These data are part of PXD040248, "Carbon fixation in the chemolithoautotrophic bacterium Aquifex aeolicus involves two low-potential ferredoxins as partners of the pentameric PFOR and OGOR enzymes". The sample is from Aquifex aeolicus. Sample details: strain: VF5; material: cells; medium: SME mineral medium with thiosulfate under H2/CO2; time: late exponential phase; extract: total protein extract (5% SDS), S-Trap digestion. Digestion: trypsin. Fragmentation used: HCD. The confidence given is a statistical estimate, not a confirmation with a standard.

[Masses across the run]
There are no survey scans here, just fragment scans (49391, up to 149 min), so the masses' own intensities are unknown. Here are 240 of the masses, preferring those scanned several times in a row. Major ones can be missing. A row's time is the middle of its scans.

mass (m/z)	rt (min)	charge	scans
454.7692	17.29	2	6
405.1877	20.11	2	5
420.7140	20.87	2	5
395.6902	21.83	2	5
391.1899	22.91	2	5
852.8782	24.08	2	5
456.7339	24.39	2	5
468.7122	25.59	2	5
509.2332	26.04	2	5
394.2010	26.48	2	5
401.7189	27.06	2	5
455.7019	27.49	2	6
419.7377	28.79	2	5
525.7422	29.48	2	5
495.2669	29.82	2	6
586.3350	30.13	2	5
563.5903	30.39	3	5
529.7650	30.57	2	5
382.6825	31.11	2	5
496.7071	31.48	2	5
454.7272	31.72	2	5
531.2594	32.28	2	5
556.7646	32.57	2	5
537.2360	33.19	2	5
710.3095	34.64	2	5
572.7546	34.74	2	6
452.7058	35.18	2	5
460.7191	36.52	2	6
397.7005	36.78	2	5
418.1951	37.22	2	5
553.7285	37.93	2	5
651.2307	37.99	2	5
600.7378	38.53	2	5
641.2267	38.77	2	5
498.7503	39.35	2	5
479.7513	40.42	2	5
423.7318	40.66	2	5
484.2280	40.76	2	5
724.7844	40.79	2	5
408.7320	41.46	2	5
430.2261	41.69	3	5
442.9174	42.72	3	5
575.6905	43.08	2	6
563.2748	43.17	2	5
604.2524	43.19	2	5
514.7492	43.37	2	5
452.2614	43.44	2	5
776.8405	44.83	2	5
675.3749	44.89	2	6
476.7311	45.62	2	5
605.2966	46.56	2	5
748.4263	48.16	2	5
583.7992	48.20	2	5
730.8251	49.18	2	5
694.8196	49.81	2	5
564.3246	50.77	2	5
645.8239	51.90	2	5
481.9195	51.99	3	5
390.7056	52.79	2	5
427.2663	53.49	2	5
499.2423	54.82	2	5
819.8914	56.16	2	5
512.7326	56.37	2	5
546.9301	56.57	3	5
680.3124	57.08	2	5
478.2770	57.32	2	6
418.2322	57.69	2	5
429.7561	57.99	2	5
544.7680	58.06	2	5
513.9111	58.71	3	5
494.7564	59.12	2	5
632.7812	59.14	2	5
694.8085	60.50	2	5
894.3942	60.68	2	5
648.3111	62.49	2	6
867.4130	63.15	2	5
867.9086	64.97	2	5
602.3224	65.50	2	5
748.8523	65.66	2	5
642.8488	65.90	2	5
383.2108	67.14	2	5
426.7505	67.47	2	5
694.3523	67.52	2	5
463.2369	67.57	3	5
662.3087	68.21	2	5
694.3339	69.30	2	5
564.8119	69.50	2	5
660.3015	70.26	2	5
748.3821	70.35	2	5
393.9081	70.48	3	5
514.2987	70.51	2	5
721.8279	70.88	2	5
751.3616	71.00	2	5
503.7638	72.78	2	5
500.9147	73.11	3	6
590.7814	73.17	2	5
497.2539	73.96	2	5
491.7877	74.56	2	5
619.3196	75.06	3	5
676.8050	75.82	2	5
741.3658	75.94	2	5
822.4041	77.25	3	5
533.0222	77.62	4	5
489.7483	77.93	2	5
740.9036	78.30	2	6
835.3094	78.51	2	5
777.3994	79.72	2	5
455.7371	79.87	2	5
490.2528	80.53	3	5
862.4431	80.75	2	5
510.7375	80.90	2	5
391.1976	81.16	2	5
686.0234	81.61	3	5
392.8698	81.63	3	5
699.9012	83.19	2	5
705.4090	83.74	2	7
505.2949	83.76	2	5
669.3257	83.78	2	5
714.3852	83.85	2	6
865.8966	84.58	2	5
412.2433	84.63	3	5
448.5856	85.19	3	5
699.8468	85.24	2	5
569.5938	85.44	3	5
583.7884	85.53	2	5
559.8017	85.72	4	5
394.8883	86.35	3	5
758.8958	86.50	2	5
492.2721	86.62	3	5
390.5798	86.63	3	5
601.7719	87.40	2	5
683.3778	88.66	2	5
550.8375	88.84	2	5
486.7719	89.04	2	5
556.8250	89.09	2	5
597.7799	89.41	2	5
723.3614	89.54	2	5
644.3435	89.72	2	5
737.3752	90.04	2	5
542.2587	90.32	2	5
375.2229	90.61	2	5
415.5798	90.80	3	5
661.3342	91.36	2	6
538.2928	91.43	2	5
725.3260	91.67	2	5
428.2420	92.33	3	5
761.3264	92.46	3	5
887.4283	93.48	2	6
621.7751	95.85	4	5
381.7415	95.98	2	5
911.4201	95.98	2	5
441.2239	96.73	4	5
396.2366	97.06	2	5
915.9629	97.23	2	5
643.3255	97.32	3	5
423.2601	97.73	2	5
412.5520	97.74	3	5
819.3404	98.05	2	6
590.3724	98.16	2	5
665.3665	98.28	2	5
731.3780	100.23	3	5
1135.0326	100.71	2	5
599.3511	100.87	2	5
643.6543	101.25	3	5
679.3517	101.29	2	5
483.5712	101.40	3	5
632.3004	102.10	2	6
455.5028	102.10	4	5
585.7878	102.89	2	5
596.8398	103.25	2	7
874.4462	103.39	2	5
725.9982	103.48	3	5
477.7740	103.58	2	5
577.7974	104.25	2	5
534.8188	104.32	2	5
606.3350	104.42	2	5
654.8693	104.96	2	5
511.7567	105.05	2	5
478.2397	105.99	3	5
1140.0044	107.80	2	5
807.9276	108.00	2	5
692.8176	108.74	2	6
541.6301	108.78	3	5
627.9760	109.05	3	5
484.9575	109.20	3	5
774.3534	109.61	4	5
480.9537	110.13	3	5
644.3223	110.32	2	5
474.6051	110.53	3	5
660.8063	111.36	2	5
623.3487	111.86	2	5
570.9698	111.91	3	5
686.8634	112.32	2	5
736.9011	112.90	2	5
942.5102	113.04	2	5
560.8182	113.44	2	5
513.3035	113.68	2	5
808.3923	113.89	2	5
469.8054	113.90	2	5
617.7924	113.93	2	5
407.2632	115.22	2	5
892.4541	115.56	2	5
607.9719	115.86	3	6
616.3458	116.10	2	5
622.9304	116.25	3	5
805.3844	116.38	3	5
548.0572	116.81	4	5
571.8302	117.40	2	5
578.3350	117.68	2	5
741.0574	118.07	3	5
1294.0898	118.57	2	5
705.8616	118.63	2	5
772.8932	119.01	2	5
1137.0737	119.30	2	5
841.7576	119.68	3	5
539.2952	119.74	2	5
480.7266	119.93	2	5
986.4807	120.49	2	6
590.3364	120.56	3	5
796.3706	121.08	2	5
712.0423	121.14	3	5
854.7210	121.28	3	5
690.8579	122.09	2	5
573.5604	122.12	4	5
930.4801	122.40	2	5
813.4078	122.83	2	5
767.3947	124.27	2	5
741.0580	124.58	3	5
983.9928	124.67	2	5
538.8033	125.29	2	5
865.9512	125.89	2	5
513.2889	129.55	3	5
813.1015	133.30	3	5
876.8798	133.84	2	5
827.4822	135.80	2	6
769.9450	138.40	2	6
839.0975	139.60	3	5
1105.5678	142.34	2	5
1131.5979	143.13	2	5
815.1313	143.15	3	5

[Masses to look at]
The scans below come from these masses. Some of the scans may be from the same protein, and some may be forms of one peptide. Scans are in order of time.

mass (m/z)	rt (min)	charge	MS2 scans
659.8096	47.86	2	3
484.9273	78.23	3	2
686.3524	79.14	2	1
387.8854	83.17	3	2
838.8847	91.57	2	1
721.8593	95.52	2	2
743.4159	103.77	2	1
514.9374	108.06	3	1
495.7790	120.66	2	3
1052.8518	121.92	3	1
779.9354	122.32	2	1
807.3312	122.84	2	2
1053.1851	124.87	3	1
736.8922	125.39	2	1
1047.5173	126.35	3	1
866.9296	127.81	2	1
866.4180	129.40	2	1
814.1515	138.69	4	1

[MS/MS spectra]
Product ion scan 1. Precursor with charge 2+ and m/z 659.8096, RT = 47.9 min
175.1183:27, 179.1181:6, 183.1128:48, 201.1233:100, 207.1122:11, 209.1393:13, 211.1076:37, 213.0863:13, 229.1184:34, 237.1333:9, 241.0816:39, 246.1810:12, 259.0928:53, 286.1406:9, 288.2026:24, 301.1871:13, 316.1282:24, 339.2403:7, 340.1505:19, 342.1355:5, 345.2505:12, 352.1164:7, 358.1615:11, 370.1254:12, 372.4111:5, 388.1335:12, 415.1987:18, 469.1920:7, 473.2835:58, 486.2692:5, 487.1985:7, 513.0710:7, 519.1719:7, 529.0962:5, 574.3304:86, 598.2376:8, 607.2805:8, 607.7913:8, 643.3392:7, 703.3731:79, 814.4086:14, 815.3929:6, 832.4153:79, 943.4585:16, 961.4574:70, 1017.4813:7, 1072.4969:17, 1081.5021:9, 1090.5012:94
Candidates, best first: unassigned

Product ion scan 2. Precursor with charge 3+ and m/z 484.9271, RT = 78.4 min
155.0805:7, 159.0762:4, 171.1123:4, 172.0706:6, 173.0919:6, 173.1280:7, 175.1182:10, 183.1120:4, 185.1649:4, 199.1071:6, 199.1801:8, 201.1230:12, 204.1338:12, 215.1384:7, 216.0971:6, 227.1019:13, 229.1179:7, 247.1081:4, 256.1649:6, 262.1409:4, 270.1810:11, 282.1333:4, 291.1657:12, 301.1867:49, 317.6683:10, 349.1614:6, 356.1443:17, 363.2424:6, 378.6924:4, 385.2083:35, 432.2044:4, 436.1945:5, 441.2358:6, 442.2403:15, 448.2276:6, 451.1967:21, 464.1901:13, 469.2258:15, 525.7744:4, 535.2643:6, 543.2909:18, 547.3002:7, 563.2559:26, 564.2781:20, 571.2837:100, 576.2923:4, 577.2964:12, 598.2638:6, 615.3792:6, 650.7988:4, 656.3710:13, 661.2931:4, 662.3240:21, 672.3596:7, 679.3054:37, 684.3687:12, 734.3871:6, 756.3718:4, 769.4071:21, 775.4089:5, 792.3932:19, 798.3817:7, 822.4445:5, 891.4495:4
Candidates, best first:
1. RGEVEIPEEIPGK (confidence 99%)
From: Ser/thr protein kinase (stpK, O66844)
Marked peaks:
571.2837  b5
301.1867  y3
385.2083  y7++
769.4071  y7
543.2909  a5
356.1443  internal-PEE
469.2258  internal-EIPE
442.2403  b4
656.3710  a6
684.3687  b6
204.1338  y2
672.3596  y6
Probably co-isolated: DPNHVVIDLC(cam)SGK [z=3] - y3 291.1657, y4 451.1967, b4 464.1901, b5 563.2559, y5 564.2781, b6 662.3240, y6 679.3054, b7 775.4089, y7 792.3932

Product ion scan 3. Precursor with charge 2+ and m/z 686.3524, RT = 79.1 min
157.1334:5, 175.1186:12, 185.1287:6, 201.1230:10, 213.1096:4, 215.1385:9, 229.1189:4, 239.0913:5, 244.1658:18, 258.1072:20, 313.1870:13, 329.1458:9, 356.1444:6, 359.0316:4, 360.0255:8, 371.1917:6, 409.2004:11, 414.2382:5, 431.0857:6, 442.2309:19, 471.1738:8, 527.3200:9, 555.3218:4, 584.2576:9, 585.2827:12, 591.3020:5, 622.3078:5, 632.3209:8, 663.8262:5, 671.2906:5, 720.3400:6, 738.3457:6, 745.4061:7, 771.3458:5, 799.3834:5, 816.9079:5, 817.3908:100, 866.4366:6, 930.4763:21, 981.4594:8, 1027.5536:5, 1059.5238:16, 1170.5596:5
Candidates, best first:
1. LAQEIPEEDLSK (confidence 99%)
From: Uncharacterized protein aq_1824 (aq_1824, O67685)
Marked peaks:
817.3908  y7
930.4763  y8
258.1072  internal-QE
442.2309  b4
1059.5238  y9
313.1870  b3
585.2827  y10-H2O++
409.2004  y7++
201.1230  internal-LS
584.2576  internal-PEEDL
329.1458  internal-AQE
527.3200  a5
471.1738  internal-PEED
356.1444  internal-PEE
720.3400  y6
185.1287  b2
371.1917  internal-QEI
799.3834  y7-H2O
157.1334  a2
414.2382  a4
591.3020  y5
671.2906  internal-PEEDLS
1170.5596  y10-NH3
555.3218  b5
229.1189  internal-DL

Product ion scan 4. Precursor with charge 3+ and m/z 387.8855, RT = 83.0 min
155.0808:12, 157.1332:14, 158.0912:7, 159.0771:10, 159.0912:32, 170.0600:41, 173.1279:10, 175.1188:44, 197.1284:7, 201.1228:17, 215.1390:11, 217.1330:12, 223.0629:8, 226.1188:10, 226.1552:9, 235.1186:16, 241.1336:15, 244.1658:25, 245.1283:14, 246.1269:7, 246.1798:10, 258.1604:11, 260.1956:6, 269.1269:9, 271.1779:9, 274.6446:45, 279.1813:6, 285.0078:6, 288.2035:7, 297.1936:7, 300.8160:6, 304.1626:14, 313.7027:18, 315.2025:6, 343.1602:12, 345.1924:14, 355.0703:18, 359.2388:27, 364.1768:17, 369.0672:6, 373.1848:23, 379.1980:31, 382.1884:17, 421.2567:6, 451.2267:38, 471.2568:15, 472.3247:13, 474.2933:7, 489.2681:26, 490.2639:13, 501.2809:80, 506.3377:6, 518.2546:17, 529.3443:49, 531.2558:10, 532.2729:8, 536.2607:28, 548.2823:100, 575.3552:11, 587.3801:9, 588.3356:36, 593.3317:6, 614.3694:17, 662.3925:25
Candidates, best first:
1. KPAGFIPFER (confidence 99%)
From: peptidylprolyl isomerase (aq_1695, O67600)
Marked peaks:
548.2823  y4
501.2809  b5
274.6446  y4++
175.1188  y1
451.2267  y3
373.1848  internal-PAGF
614.3694  b6
304.1626  y2
226.1188  y3++
531.2558  y4-NH3
226.1552  b2
158.0912  y1-NH3
297.1936  b3
279.1813  b3-H2O

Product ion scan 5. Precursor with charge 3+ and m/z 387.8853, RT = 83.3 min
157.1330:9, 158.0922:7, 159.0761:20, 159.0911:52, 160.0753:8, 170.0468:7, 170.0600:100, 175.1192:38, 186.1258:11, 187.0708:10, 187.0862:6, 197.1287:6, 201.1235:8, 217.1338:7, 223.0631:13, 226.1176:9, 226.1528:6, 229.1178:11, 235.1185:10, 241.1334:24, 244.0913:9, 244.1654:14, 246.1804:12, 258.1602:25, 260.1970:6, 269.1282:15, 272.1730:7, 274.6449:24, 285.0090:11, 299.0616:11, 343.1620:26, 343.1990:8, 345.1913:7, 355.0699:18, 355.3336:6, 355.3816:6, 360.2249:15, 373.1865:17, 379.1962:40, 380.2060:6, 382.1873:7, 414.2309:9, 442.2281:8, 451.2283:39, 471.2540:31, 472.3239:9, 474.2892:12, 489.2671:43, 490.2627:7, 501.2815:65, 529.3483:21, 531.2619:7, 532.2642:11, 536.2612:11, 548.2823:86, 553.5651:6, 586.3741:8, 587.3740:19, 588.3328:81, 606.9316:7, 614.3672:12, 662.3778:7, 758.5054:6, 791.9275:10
Same precursor as scan 4 and at about the same time. Recurring here: scan 4's b2, b5, b6, y1, y3, y3++, y4 and y4++.
Candidates, best first:
1. KPAGFIPFER (confidence 99%)
From: peptidylprolyl isomerase (aq_1695, O67600)
Marked peaks:
548.2823  y4
501.2815  b5
451.2283  y3
175.1192  y1
274.6449  y4++
373.1865  internal-PAGF
614.3672  b6
226.1176  y3++
586.3741  a6
531.2619  y4-NH3
158.0922  y1-NH3
226.1528  b2

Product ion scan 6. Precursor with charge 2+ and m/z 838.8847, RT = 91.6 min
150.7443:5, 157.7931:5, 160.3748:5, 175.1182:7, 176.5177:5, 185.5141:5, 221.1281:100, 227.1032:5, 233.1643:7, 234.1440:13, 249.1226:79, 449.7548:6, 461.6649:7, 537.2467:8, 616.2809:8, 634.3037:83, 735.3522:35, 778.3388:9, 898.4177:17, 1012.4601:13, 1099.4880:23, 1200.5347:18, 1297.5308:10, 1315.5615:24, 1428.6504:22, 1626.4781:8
Candidates, best first:
1. TFLDTSNYTPSSESK (confidence 99%)
From: Uncharacterized protein aq_1824 (aq_1824, O67685)
Marked peaks:
221.1281  a2
634.3037  y6
249.1226  b2
735.3522  y7
1315.5615  y12
1099.4880  y10
1428.6504  y13
1200.5347  y11
898.4177  y8
234.1440  y2
1012.4601  y9
537.2467  y5

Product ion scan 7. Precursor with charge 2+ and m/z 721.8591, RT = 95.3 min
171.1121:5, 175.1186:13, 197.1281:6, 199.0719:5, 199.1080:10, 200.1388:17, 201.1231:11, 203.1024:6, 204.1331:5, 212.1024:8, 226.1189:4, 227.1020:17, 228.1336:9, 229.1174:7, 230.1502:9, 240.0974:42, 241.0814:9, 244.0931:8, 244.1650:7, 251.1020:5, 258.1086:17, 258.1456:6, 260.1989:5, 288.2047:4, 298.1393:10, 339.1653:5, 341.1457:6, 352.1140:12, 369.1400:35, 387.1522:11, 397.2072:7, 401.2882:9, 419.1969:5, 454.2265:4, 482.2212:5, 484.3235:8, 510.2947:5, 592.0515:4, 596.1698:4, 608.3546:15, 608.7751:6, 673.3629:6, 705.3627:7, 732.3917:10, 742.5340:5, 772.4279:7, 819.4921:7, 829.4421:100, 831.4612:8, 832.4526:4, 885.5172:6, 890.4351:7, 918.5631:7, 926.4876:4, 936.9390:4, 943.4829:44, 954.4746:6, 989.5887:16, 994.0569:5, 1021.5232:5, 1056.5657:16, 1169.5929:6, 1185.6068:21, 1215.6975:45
Candidates, best first:
1. EQELNPSEDILR (confidence 99%)
From: peptidylprolyl isomerase (aq_1695, O67600)
Marked peaks:
829.4421  y7
943.4829  y8
240.0974  b2-H2O
369.1400  b3-H2O
1185.6068  y10
200.1388  internal-LN-CO
258.1086  b2
1056.5657  y9
175.1186  y1
387.1522  b3
201.1231  internal-DI-CO
732.3917  y6
241.0814  b2-NH3
401.2882  y3
228.1336  internal-LN
212.1024  internal-NP
229.1174  internal-DI
482.2212  b4-H2O
288.2047  y2
454.2265  internal-ELNP

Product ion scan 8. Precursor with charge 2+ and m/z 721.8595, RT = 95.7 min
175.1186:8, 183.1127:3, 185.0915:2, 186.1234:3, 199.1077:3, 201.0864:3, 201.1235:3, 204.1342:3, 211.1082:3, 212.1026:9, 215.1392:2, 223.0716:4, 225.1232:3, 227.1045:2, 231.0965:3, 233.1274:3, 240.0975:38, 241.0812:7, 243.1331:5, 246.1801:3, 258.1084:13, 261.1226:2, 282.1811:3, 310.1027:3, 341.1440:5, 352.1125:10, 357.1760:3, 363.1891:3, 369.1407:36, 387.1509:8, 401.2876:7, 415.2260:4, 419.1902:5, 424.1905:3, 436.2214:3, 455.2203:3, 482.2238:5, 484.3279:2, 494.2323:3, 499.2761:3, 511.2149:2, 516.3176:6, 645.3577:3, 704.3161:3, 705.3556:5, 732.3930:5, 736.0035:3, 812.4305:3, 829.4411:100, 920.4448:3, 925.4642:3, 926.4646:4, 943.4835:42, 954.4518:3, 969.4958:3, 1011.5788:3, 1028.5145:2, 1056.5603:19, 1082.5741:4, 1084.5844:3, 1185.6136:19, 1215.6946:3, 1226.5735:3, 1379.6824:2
The same precursor as scan 7 and at about the same time. Shared peaks include that scan's b3, y1, y3, y6, y7, y8, y9 and y10.
Candidates, best first:
1. EQELNPSEDILR (confidence 99%)
From: peptidylprolyl isomerase (aq_1695, O67600)
Marked peaks:
829.4411  y7
943.4835  y8
240.0975  b2-H2O
369.1407  b3-H2O
1185.6136  y10
1056.5603  y9
258.1084  b2
212.1026  internal-NP
387.1509  b3
175.1186  y1
241.0812  b2-NH3
401.2876  y3
516.3176  y4
482.2238  b4-H2O
732.3930  y6
243.1331  internal-EL
415.2260  y7++
926.4646  y8-NH3
225.1232  internal-EL-H2O
357.1760  internal-ELN
645.3577  y5
925.4642  y8-H2O
215.1392  internal-EL-CO
185.0915  internal-PS

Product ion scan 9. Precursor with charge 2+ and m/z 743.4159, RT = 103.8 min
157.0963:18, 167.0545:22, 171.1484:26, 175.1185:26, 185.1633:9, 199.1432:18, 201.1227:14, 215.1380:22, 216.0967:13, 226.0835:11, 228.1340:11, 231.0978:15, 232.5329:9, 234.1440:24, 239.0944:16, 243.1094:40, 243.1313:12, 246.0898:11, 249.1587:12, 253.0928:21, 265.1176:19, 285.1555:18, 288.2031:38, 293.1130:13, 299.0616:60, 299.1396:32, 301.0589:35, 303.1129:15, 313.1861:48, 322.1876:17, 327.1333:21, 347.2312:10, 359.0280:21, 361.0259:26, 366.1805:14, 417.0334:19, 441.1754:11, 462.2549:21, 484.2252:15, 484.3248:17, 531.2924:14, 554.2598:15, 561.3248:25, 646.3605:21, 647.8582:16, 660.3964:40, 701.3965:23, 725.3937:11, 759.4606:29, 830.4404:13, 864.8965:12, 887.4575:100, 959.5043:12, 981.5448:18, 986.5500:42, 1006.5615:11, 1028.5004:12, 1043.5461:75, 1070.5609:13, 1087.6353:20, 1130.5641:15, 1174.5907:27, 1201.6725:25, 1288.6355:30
Candidates, best first:
1. GVQNTNLVVVDISK (confidence 99%)
From: Uncharacterized protein (aq_1773, O67649)
Marked peaks:
660.3964  y6
759.4606  y7
1201.6725  y11
561.3248  y5
234.1440  y2
462.2549  y4
1087.6353  y10
157.0963  b2
285.1555  b3
1006.5615  b10-H2O
347.2312  y3

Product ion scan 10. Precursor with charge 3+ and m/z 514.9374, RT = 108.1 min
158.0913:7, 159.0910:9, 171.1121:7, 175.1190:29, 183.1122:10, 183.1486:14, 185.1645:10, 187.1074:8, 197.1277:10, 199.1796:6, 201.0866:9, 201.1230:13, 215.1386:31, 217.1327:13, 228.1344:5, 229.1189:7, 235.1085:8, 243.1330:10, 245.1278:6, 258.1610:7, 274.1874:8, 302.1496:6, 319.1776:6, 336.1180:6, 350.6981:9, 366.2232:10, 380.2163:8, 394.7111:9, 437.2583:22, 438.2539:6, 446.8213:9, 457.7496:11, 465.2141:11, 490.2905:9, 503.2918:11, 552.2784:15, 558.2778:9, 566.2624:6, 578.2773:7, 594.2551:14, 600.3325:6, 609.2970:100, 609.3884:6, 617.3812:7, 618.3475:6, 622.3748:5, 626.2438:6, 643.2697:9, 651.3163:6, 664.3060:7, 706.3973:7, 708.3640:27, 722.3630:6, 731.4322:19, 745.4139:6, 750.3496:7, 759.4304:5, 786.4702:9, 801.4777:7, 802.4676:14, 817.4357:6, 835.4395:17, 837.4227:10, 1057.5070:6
Candidates, best first:
1. LKPFGYEVGDYVR (confidence 99%)
From: Uncharacterized protein (aq_1773, O67649)
Marked peaks:
609.2970  y5
175.1190  y1
708.3640  y6
437.2583  y3
835.4395  b7
552.2784  y4
594.2551  internal-PFGYE
465.2141  internal-PFGY
837.4227  y7
274.1874  y2
158.0913  y1-NH3
706.3973  b6
1057.5070  y9
336.1180  internal-GDY
651.3163  y11++
817.4357  b7-H2O
302.1496  internal-PFG
Probably co-isolated: NAQEAEVALQTLEK [z=3] - y4 490.2905, y5 618.3475, b6 643.2697, y6 731.4322, y7 802.4676

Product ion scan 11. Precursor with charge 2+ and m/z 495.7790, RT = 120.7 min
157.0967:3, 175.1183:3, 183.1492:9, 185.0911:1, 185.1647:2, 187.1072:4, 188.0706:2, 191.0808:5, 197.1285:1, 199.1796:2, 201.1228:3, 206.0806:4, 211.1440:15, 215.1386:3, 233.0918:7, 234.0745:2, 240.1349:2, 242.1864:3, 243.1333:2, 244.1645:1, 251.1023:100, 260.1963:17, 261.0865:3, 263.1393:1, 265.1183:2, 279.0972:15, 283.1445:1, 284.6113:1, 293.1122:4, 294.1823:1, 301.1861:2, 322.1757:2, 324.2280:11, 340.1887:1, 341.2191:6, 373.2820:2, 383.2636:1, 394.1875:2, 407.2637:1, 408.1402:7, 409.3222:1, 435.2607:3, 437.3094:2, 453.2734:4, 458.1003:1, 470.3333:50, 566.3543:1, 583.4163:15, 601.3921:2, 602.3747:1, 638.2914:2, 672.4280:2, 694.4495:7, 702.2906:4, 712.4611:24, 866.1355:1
Candidates, best first:
1. DYEIPILK (confidence 99%)
From: Uncharacterized protein (aq_1773, O67649)
Marked peaks:
251.1023  a2
470.3333  y4
712.4611  y6
260.1963  y2
279.0972  b2
583.4163  y5
211.1440  internal-IP
324.2280  internal-IPI
183.1492  internal-IP-CO
408.1402  b3
694.4495  y6-H2O
453.2734  internal-EIPI
293.1122  internal-YE
261.0865  b2-H2O
215.1386  internal-EI-CO
242.1864  y2-H2O
373.2820  y3
243.1333  internal-EI
437.3094  internal-IPIL
265.1183  internal-YE-CO
322.1757  internal-EIP-H2O
340.1887  internal-EIP

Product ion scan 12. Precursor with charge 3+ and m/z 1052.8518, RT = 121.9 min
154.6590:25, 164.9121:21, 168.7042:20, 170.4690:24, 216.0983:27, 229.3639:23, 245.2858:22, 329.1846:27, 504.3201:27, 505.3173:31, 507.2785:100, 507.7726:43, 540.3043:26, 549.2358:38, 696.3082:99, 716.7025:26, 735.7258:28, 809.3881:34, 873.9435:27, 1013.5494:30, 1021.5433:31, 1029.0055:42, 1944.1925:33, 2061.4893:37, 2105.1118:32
Candidates, best first:
1. GSALIDESVEVPKGEYPENEPPVTTVPM(ox)R (confidence 60%)
From: 7-cyano-7-deazaguanine synthase (queC, O67003), if the peptide is right
Marked peaks:
507.2785  y9++
1029.0055  y18++
1013.5494  y9
216.0983  b3
329.1846  b4

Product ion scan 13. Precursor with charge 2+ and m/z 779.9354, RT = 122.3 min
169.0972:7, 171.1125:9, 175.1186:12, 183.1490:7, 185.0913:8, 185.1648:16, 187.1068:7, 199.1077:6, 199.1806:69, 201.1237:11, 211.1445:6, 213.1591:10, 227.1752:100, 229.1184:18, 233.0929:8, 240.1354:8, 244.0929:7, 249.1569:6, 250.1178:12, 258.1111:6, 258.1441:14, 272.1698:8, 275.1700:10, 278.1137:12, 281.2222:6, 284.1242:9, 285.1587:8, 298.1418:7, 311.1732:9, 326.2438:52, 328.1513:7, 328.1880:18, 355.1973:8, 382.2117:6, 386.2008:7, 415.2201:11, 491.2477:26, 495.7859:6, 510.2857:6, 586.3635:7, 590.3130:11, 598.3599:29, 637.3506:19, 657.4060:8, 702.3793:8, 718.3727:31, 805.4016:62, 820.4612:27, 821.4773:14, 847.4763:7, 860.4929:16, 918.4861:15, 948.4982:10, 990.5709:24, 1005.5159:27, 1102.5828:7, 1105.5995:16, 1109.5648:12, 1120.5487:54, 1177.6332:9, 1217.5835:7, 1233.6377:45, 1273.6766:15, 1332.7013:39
Candidates, best first:
1. IIVIDSISGAVSEQK (confidence 99%)
From: Uncharacterized protein (aq_1773, O67649)
Marked peaks:
227.1752  b2
199.1806  a2
805.4016  y8
1120.5487  y11
326.2438  b3
1233.6377  y12
1332.7013  y13
718.3727  y7
1005.5159  y10
491.2477  y4
229.1184  internal-ID
328.1880  internal-VID
185.1648  internal-IV-CO
918.4861  y9
258.1441  y2-NH3
201.1237  internal-SI
415.2201  internal-VIDS
590.3130  y5
213.1591  internal-IV
275.1700  y2
171.1125  internal-AV
169.0972  internal-VS-H2O
187.1068  internal-VS
386.2008  y3-H2O

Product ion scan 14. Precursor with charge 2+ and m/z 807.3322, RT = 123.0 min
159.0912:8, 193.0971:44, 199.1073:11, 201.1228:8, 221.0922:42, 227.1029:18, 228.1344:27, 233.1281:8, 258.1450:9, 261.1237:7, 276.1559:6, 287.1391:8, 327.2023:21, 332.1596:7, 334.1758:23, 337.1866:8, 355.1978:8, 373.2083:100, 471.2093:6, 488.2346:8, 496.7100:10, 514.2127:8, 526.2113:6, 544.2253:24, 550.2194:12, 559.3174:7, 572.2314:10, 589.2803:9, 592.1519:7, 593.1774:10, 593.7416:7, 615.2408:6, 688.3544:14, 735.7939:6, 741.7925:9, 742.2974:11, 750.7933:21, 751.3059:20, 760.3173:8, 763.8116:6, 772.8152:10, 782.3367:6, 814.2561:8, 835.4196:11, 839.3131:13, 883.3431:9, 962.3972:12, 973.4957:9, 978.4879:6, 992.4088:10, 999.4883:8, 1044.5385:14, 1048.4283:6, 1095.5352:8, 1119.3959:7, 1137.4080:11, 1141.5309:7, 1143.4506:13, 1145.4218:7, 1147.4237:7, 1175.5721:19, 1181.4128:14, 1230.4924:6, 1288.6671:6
Candidates, best first: no confident match
Several fragments fit a peptide of similar m/z: LNVIMAEADVGQIGGK [z=2] - b2 228.1344, b3 327.2023, y6 559.3174, y10 973.4957, y11 1044.5385, y12 1175.5721

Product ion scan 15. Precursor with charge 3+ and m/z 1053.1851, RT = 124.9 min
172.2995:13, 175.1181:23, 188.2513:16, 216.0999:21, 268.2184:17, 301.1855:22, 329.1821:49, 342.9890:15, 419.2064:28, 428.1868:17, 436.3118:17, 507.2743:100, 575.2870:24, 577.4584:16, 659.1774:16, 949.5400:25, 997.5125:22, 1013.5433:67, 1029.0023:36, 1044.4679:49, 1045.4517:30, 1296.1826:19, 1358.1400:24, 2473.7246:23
Candidates, best first:
1. GSALIDESVEVPKGEYPENEPPVTTVPM(ox)R via the M+1 peak (confidence 90%)
From: 7-cyano-7-deazaguanine synthase (queC, O67003)
Marked peaks:
507.2743  y9++
1013.5433  y9
329.1821  b4
1029.0023  y18++
419.2064  y3
949.5400  y9-CH4SO
1358.1400  y24++
175.1181  y1
301.1855  a4
216.0999  b3

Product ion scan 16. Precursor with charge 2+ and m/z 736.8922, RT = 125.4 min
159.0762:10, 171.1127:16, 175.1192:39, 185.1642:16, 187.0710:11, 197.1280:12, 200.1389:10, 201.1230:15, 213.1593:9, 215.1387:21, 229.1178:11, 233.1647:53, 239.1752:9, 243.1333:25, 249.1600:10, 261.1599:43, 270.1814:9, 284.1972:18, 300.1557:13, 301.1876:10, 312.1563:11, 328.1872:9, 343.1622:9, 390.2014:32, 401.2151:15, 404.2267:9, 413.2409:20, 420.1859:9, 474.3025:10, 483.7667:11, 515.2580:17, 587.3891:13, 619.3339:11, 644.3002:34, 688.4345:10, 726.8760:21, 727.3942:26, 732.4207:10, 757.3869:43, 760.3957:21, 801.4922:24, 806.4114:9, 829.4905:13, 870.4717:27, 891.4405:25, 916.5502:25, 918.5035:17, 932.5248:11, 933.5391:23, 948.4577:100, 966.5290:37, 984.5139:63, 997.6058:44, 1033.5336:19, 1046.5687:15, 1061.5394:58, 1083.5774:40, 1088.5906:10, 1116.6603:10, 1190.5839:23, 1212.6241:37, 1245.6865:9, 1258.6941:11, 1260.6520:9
Candidates, best first:
1. FLEVNLIENPER (confidence 99%)
From: Uncharacterized protein aq_1824 (aq_1824, O67685)
Marked peaks:
984.5139  y8
233.1647  a2
261.1599  b2
757.3869  y6
1083.5774  y9
175.1192  y1
1212.6241  y10
644.3002  y5
390.2014  b3
870.4717  y7
801.4922  a7
515.2580  y4
401.2151  y3
829.4905  b7
343.1622  internal-EVN

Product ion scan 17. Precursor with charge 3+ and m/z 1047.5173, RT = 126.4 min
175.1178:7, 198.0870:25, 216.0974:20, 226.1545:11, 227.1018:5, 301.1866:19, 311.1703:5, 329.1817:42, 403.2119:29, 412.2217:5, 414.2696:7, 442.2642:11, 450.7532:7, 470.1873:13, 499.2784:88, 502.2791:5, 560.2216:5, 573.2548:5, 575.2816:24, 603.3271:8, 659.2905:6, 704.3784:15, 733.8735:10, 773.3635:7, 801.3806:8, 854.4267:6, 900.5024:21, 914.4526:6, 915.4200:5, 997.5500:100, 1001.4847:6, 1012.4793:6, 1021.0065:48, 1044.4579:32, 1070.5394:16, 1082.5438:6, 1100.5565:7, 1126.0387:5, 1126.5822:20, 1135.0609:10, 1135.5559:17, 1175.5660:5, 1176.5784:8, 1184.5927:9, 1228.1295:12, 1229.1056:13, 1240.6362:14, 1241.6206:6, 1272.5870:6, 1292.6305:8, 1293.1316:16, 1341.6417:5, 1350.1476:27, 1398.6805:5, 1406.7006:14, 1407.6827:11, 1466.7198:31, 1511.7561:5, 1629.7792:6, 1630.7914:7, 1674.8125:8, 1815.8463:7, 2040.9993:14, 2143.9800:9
Candidates, best first:
1. GSALIDESVEVPKGEYPENEPPVTTVPMR (confidence 99%)
From: 7-cyano-7-deazaguanine synthase (queC, O67003)
Marked peaks:
997.5500  y9
499.2784  y9++
1021.0065  y18++
329.1817  b4
1466.7198  y13
403.2119  y3
1350.1476  y24++
198.0870  b3-H2O
575.2816  internal-PKGEY
900.5024  y8
1126.5822  y10
216.0974  b3
301.1866  a4
1135.5559  y20++ iso1
1293.1316  y23++ iso1
1070.5394  y19++
704.3784  y6
1240.6362  y11
1406.7006  y25++
2040.9993  y18
470.1873  internal-PENE
1228.1295  y22++
442.2642  b5
226.1545  internal-PK
733.8735  y13++
1135.0609  y20++
1184.5927  y21++
2143.9800  b20
1674.8125  b16
603.3271  y5
1292.6305  y23++
1630.7914  y14 iso1
450.7532  y8++
1815.8463  y16
414.2696  a5
1100.5565  b11
175.1178  y1
773.3635  b8
1001.4847  b10
1629.7792  y14
854.4267  b9-H2O
1012.4793  y18-NH3++
1082.5438  b11-H2O
1341.6417  y24-NH3++
311.1703  b4-H2O
412.2217  internal-PKGE
1126.0387  y20-H2O++
502.2791  y4
227.1018  internal-PE
1511.7561  b15

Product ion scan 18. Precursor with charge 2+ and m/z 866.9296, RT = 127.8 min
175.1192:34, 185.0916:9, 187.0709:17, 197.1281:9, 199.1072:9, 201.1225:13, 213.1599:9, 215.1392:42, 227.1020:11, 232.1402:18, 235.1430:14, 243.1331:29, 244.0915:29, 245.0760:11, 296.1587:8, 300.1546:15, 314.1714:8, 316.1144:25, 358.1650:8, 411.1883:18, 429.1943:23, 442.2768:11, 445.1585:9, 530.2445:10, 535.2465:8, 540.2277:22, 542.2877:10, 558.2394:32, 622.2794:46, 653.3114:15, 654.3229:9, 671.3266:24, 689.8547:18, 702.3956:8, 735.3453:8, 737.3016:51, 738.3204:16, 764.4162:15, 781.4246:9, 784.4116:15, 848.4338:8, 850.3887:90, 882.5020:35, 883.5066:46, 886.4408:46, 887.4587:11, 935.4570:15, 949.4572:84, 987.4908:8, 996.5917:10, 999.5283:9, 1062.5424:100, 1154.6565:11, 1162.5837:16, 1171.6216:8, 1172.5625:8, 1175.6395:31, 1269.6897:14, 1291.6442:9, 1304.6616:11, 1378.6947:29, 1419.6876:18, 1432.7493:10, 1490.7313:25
Candidates, best first:
1. EIADEILVIDSGSTDR (confidence 99%)
From: Beta 1,4 glucosyltransferase (lgtF, O67628)
Marked peaks:
1062.5424  y10
850.3887  y8
949.4572  y9
737.3016  y7
622.2794  y6
215.1392  a2
175.1192  y1
558.2394  b5
1175.6395  y11
243.1331  b2
316.1144  internal-ADE
1490.7313  y14
671.3266  b6
429.1943  b4
540.2277  b5-H2O
411.1883  b4-H2O
1419.6876  y13
187.0709  internal-AD
653.3114  b6-H2O
300.1546  internal-IAD
784.4116  b7
245.0760  internal-DE
1304.6616  y12
530.2445  a5
213.1599  internal-LV
535.2465  y5
296.1587  b3-H2O
314.1714  b3

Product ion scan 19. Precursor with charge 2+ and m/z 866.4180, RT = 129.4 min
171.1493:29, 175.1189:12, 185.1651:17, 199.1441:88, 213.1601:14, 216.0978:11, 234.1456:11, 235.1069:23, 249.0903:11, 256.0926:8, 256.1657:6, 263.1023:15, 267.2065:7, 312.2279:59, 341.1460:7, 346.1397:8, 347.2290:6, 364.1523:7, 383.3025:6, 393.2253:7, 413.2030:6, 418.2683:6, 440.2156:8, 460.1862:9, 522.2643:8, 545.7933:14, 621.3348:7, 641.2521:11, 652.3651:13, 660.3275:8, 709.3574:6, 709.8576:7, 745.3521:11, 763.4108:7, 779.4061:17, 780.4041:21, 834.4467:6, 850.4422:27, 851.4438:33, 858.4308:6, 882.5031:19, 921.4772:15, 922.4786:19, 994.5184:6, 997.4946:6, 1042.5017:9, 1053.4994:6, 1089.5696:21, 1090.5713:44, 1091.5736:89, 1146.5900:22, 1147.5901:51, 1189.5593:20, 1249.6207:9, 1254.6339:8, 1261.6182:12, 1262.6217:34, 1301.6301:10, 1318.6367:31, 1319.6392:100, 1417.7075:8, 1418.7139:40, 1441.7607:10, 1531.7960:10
Candidates, best first:
1. DFTNYPDQVSFAISK (confidence 99%)
From: Beta 1,4 glucosyltransferase (lgtF, O67628)
Marked peaks:
1091.5736  y10
235.1069  a2
263.1023  b2
652.3651  y6
234.1456  y2
641.2521  b5
460.1862  b4-H2O
346.1397  b3-H2O
1254.6339  y11
364.1523  b3
994.5184  y9
347.2290  y3
418.2683  y4

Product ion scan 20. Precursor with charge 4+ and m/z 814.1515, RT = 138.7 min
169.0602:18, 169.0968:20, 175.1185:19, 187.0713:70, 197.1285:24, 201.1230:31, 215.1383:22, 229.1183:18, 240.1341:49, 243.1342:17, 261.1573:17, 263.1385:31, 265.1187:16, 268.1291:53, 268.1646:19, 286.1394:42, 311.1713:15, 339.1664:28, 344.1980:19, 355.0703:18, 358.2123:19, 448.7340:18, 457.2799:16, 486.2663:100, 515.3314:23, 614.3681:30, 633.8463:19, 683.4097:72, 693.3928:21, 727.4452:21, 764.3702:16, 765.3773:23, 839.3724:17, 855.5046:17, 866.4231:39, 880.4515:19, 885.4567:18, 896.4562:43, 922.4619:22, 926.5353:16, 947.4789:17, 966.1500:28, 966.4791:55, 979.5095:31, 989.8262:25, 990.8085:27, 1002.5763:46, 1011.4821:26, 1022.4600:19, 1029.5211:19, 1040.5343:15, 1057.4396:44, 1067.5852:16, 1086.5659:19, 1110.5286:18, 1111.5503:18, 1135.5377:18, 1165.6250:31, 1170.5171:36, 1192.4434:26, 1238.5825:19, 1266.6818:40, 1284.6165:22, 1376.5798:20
Candidates, best first:
1. EGVAGGEGVEHMIEVSYEITYFQLKPQNK via the M+1 peak (confidence 90%)
From: Uncharacterized protein (aq_1773, O67649)
Marked peaks:
486.2663  y4
187.0713  b2
966.4791  y25+++ iso1
268.1291  b3-H2O
1002.5763  y8
286.1394  b3
1266.6818  y10
1165.6250  y9
614.3681  y5
966.1500  y25+++
339.1664  b4-H2O
989.8262  y26+++
727.4452  y6
633.8463  y10++
1022.4600  b11
169.0602  b2-H2O
261.1573  y2
855.5046  y7

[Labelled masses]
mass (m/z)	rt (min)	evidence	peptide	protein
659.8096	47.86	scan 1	unknown	-
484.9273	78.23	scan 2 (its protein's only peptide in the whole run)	RGEVEIPEEIPGK	stpK (rests on one peptide)
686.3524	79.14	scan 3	LAQEIPEEDLSK	aq_1824
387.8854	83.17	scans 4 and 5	KPAGFIPFER	peptidylprolyl isomerase (O67600)
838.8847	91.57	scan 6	TFLDTSNYTPSSESK	aq_1824
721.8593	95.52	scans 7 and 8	EQELNPSEDILR	peptidylprolyl isomerase (O67600)
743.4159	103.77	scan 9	GVQNTNLVVVDISK	Uncharacterized protein (O67649)
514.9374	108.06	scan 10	LKPFGYEVGDYVR	Uncharacterized protein (O67649)
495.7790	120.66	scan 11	DYEIPILK	Uncharacterized protein (O67649)
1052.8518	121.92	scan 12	GSALIDESVEVPKGEYPENEPPVTTVPM(ox)R (uncertain)	queC, if the peptide is right
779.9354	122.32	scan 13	IIVIDSISGAVSEQK	Uncharacterized protein (O67649)
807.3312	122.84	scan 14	unknown	-
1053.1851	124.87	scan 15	GSALIDESVEVPKGEYPENEPPVTTVPM(ox)R via the M+1 peak	queC
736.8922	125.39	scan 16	FLEVNLIENPER	aq_1824
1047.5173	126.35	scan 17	GSALIDESVEVPKGEYPENEPPVTTVPMR	queC
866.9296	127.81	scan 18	EIADEILVIDSGSTDR	lgtF
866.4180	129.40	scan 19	DFTNYPDQVSFAISK	lgtF
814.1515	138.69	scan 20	EGVAGGEGVEHMIEVSYEITYFQLKPQNK via the M+1 peak	Uncharacterized protein (O67649)

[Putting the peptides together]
- Scans 3, 6 and 16: 3 peptides of Uncharacterized protein aq_1824 (aq_1824, O67685). These scans cover residues 63-77, 251-262 and 328-339 of its 355 residues.
- Scans 4, 5, 7 and 8: 2 peptides of peptidylprolyl isomerase (aq_1695, O67600). These scans cover residues 123-134 and 229-238 of its 296 residues.
- Scans 9, 10, 11, 13 and 20: 5 peptides of Uncharacterized protein (aq_1773, O67649). These scans cover residues 16-23, 114-128, 156-184, 190-202 and 213-226 of its 246 residues.
- Scans 18 and 19: 2 peptides of Beta 1,4 glucosyltransferase (lgtF, O67628). These scans cover residues 26-41 and 57-71 of its 251 residues.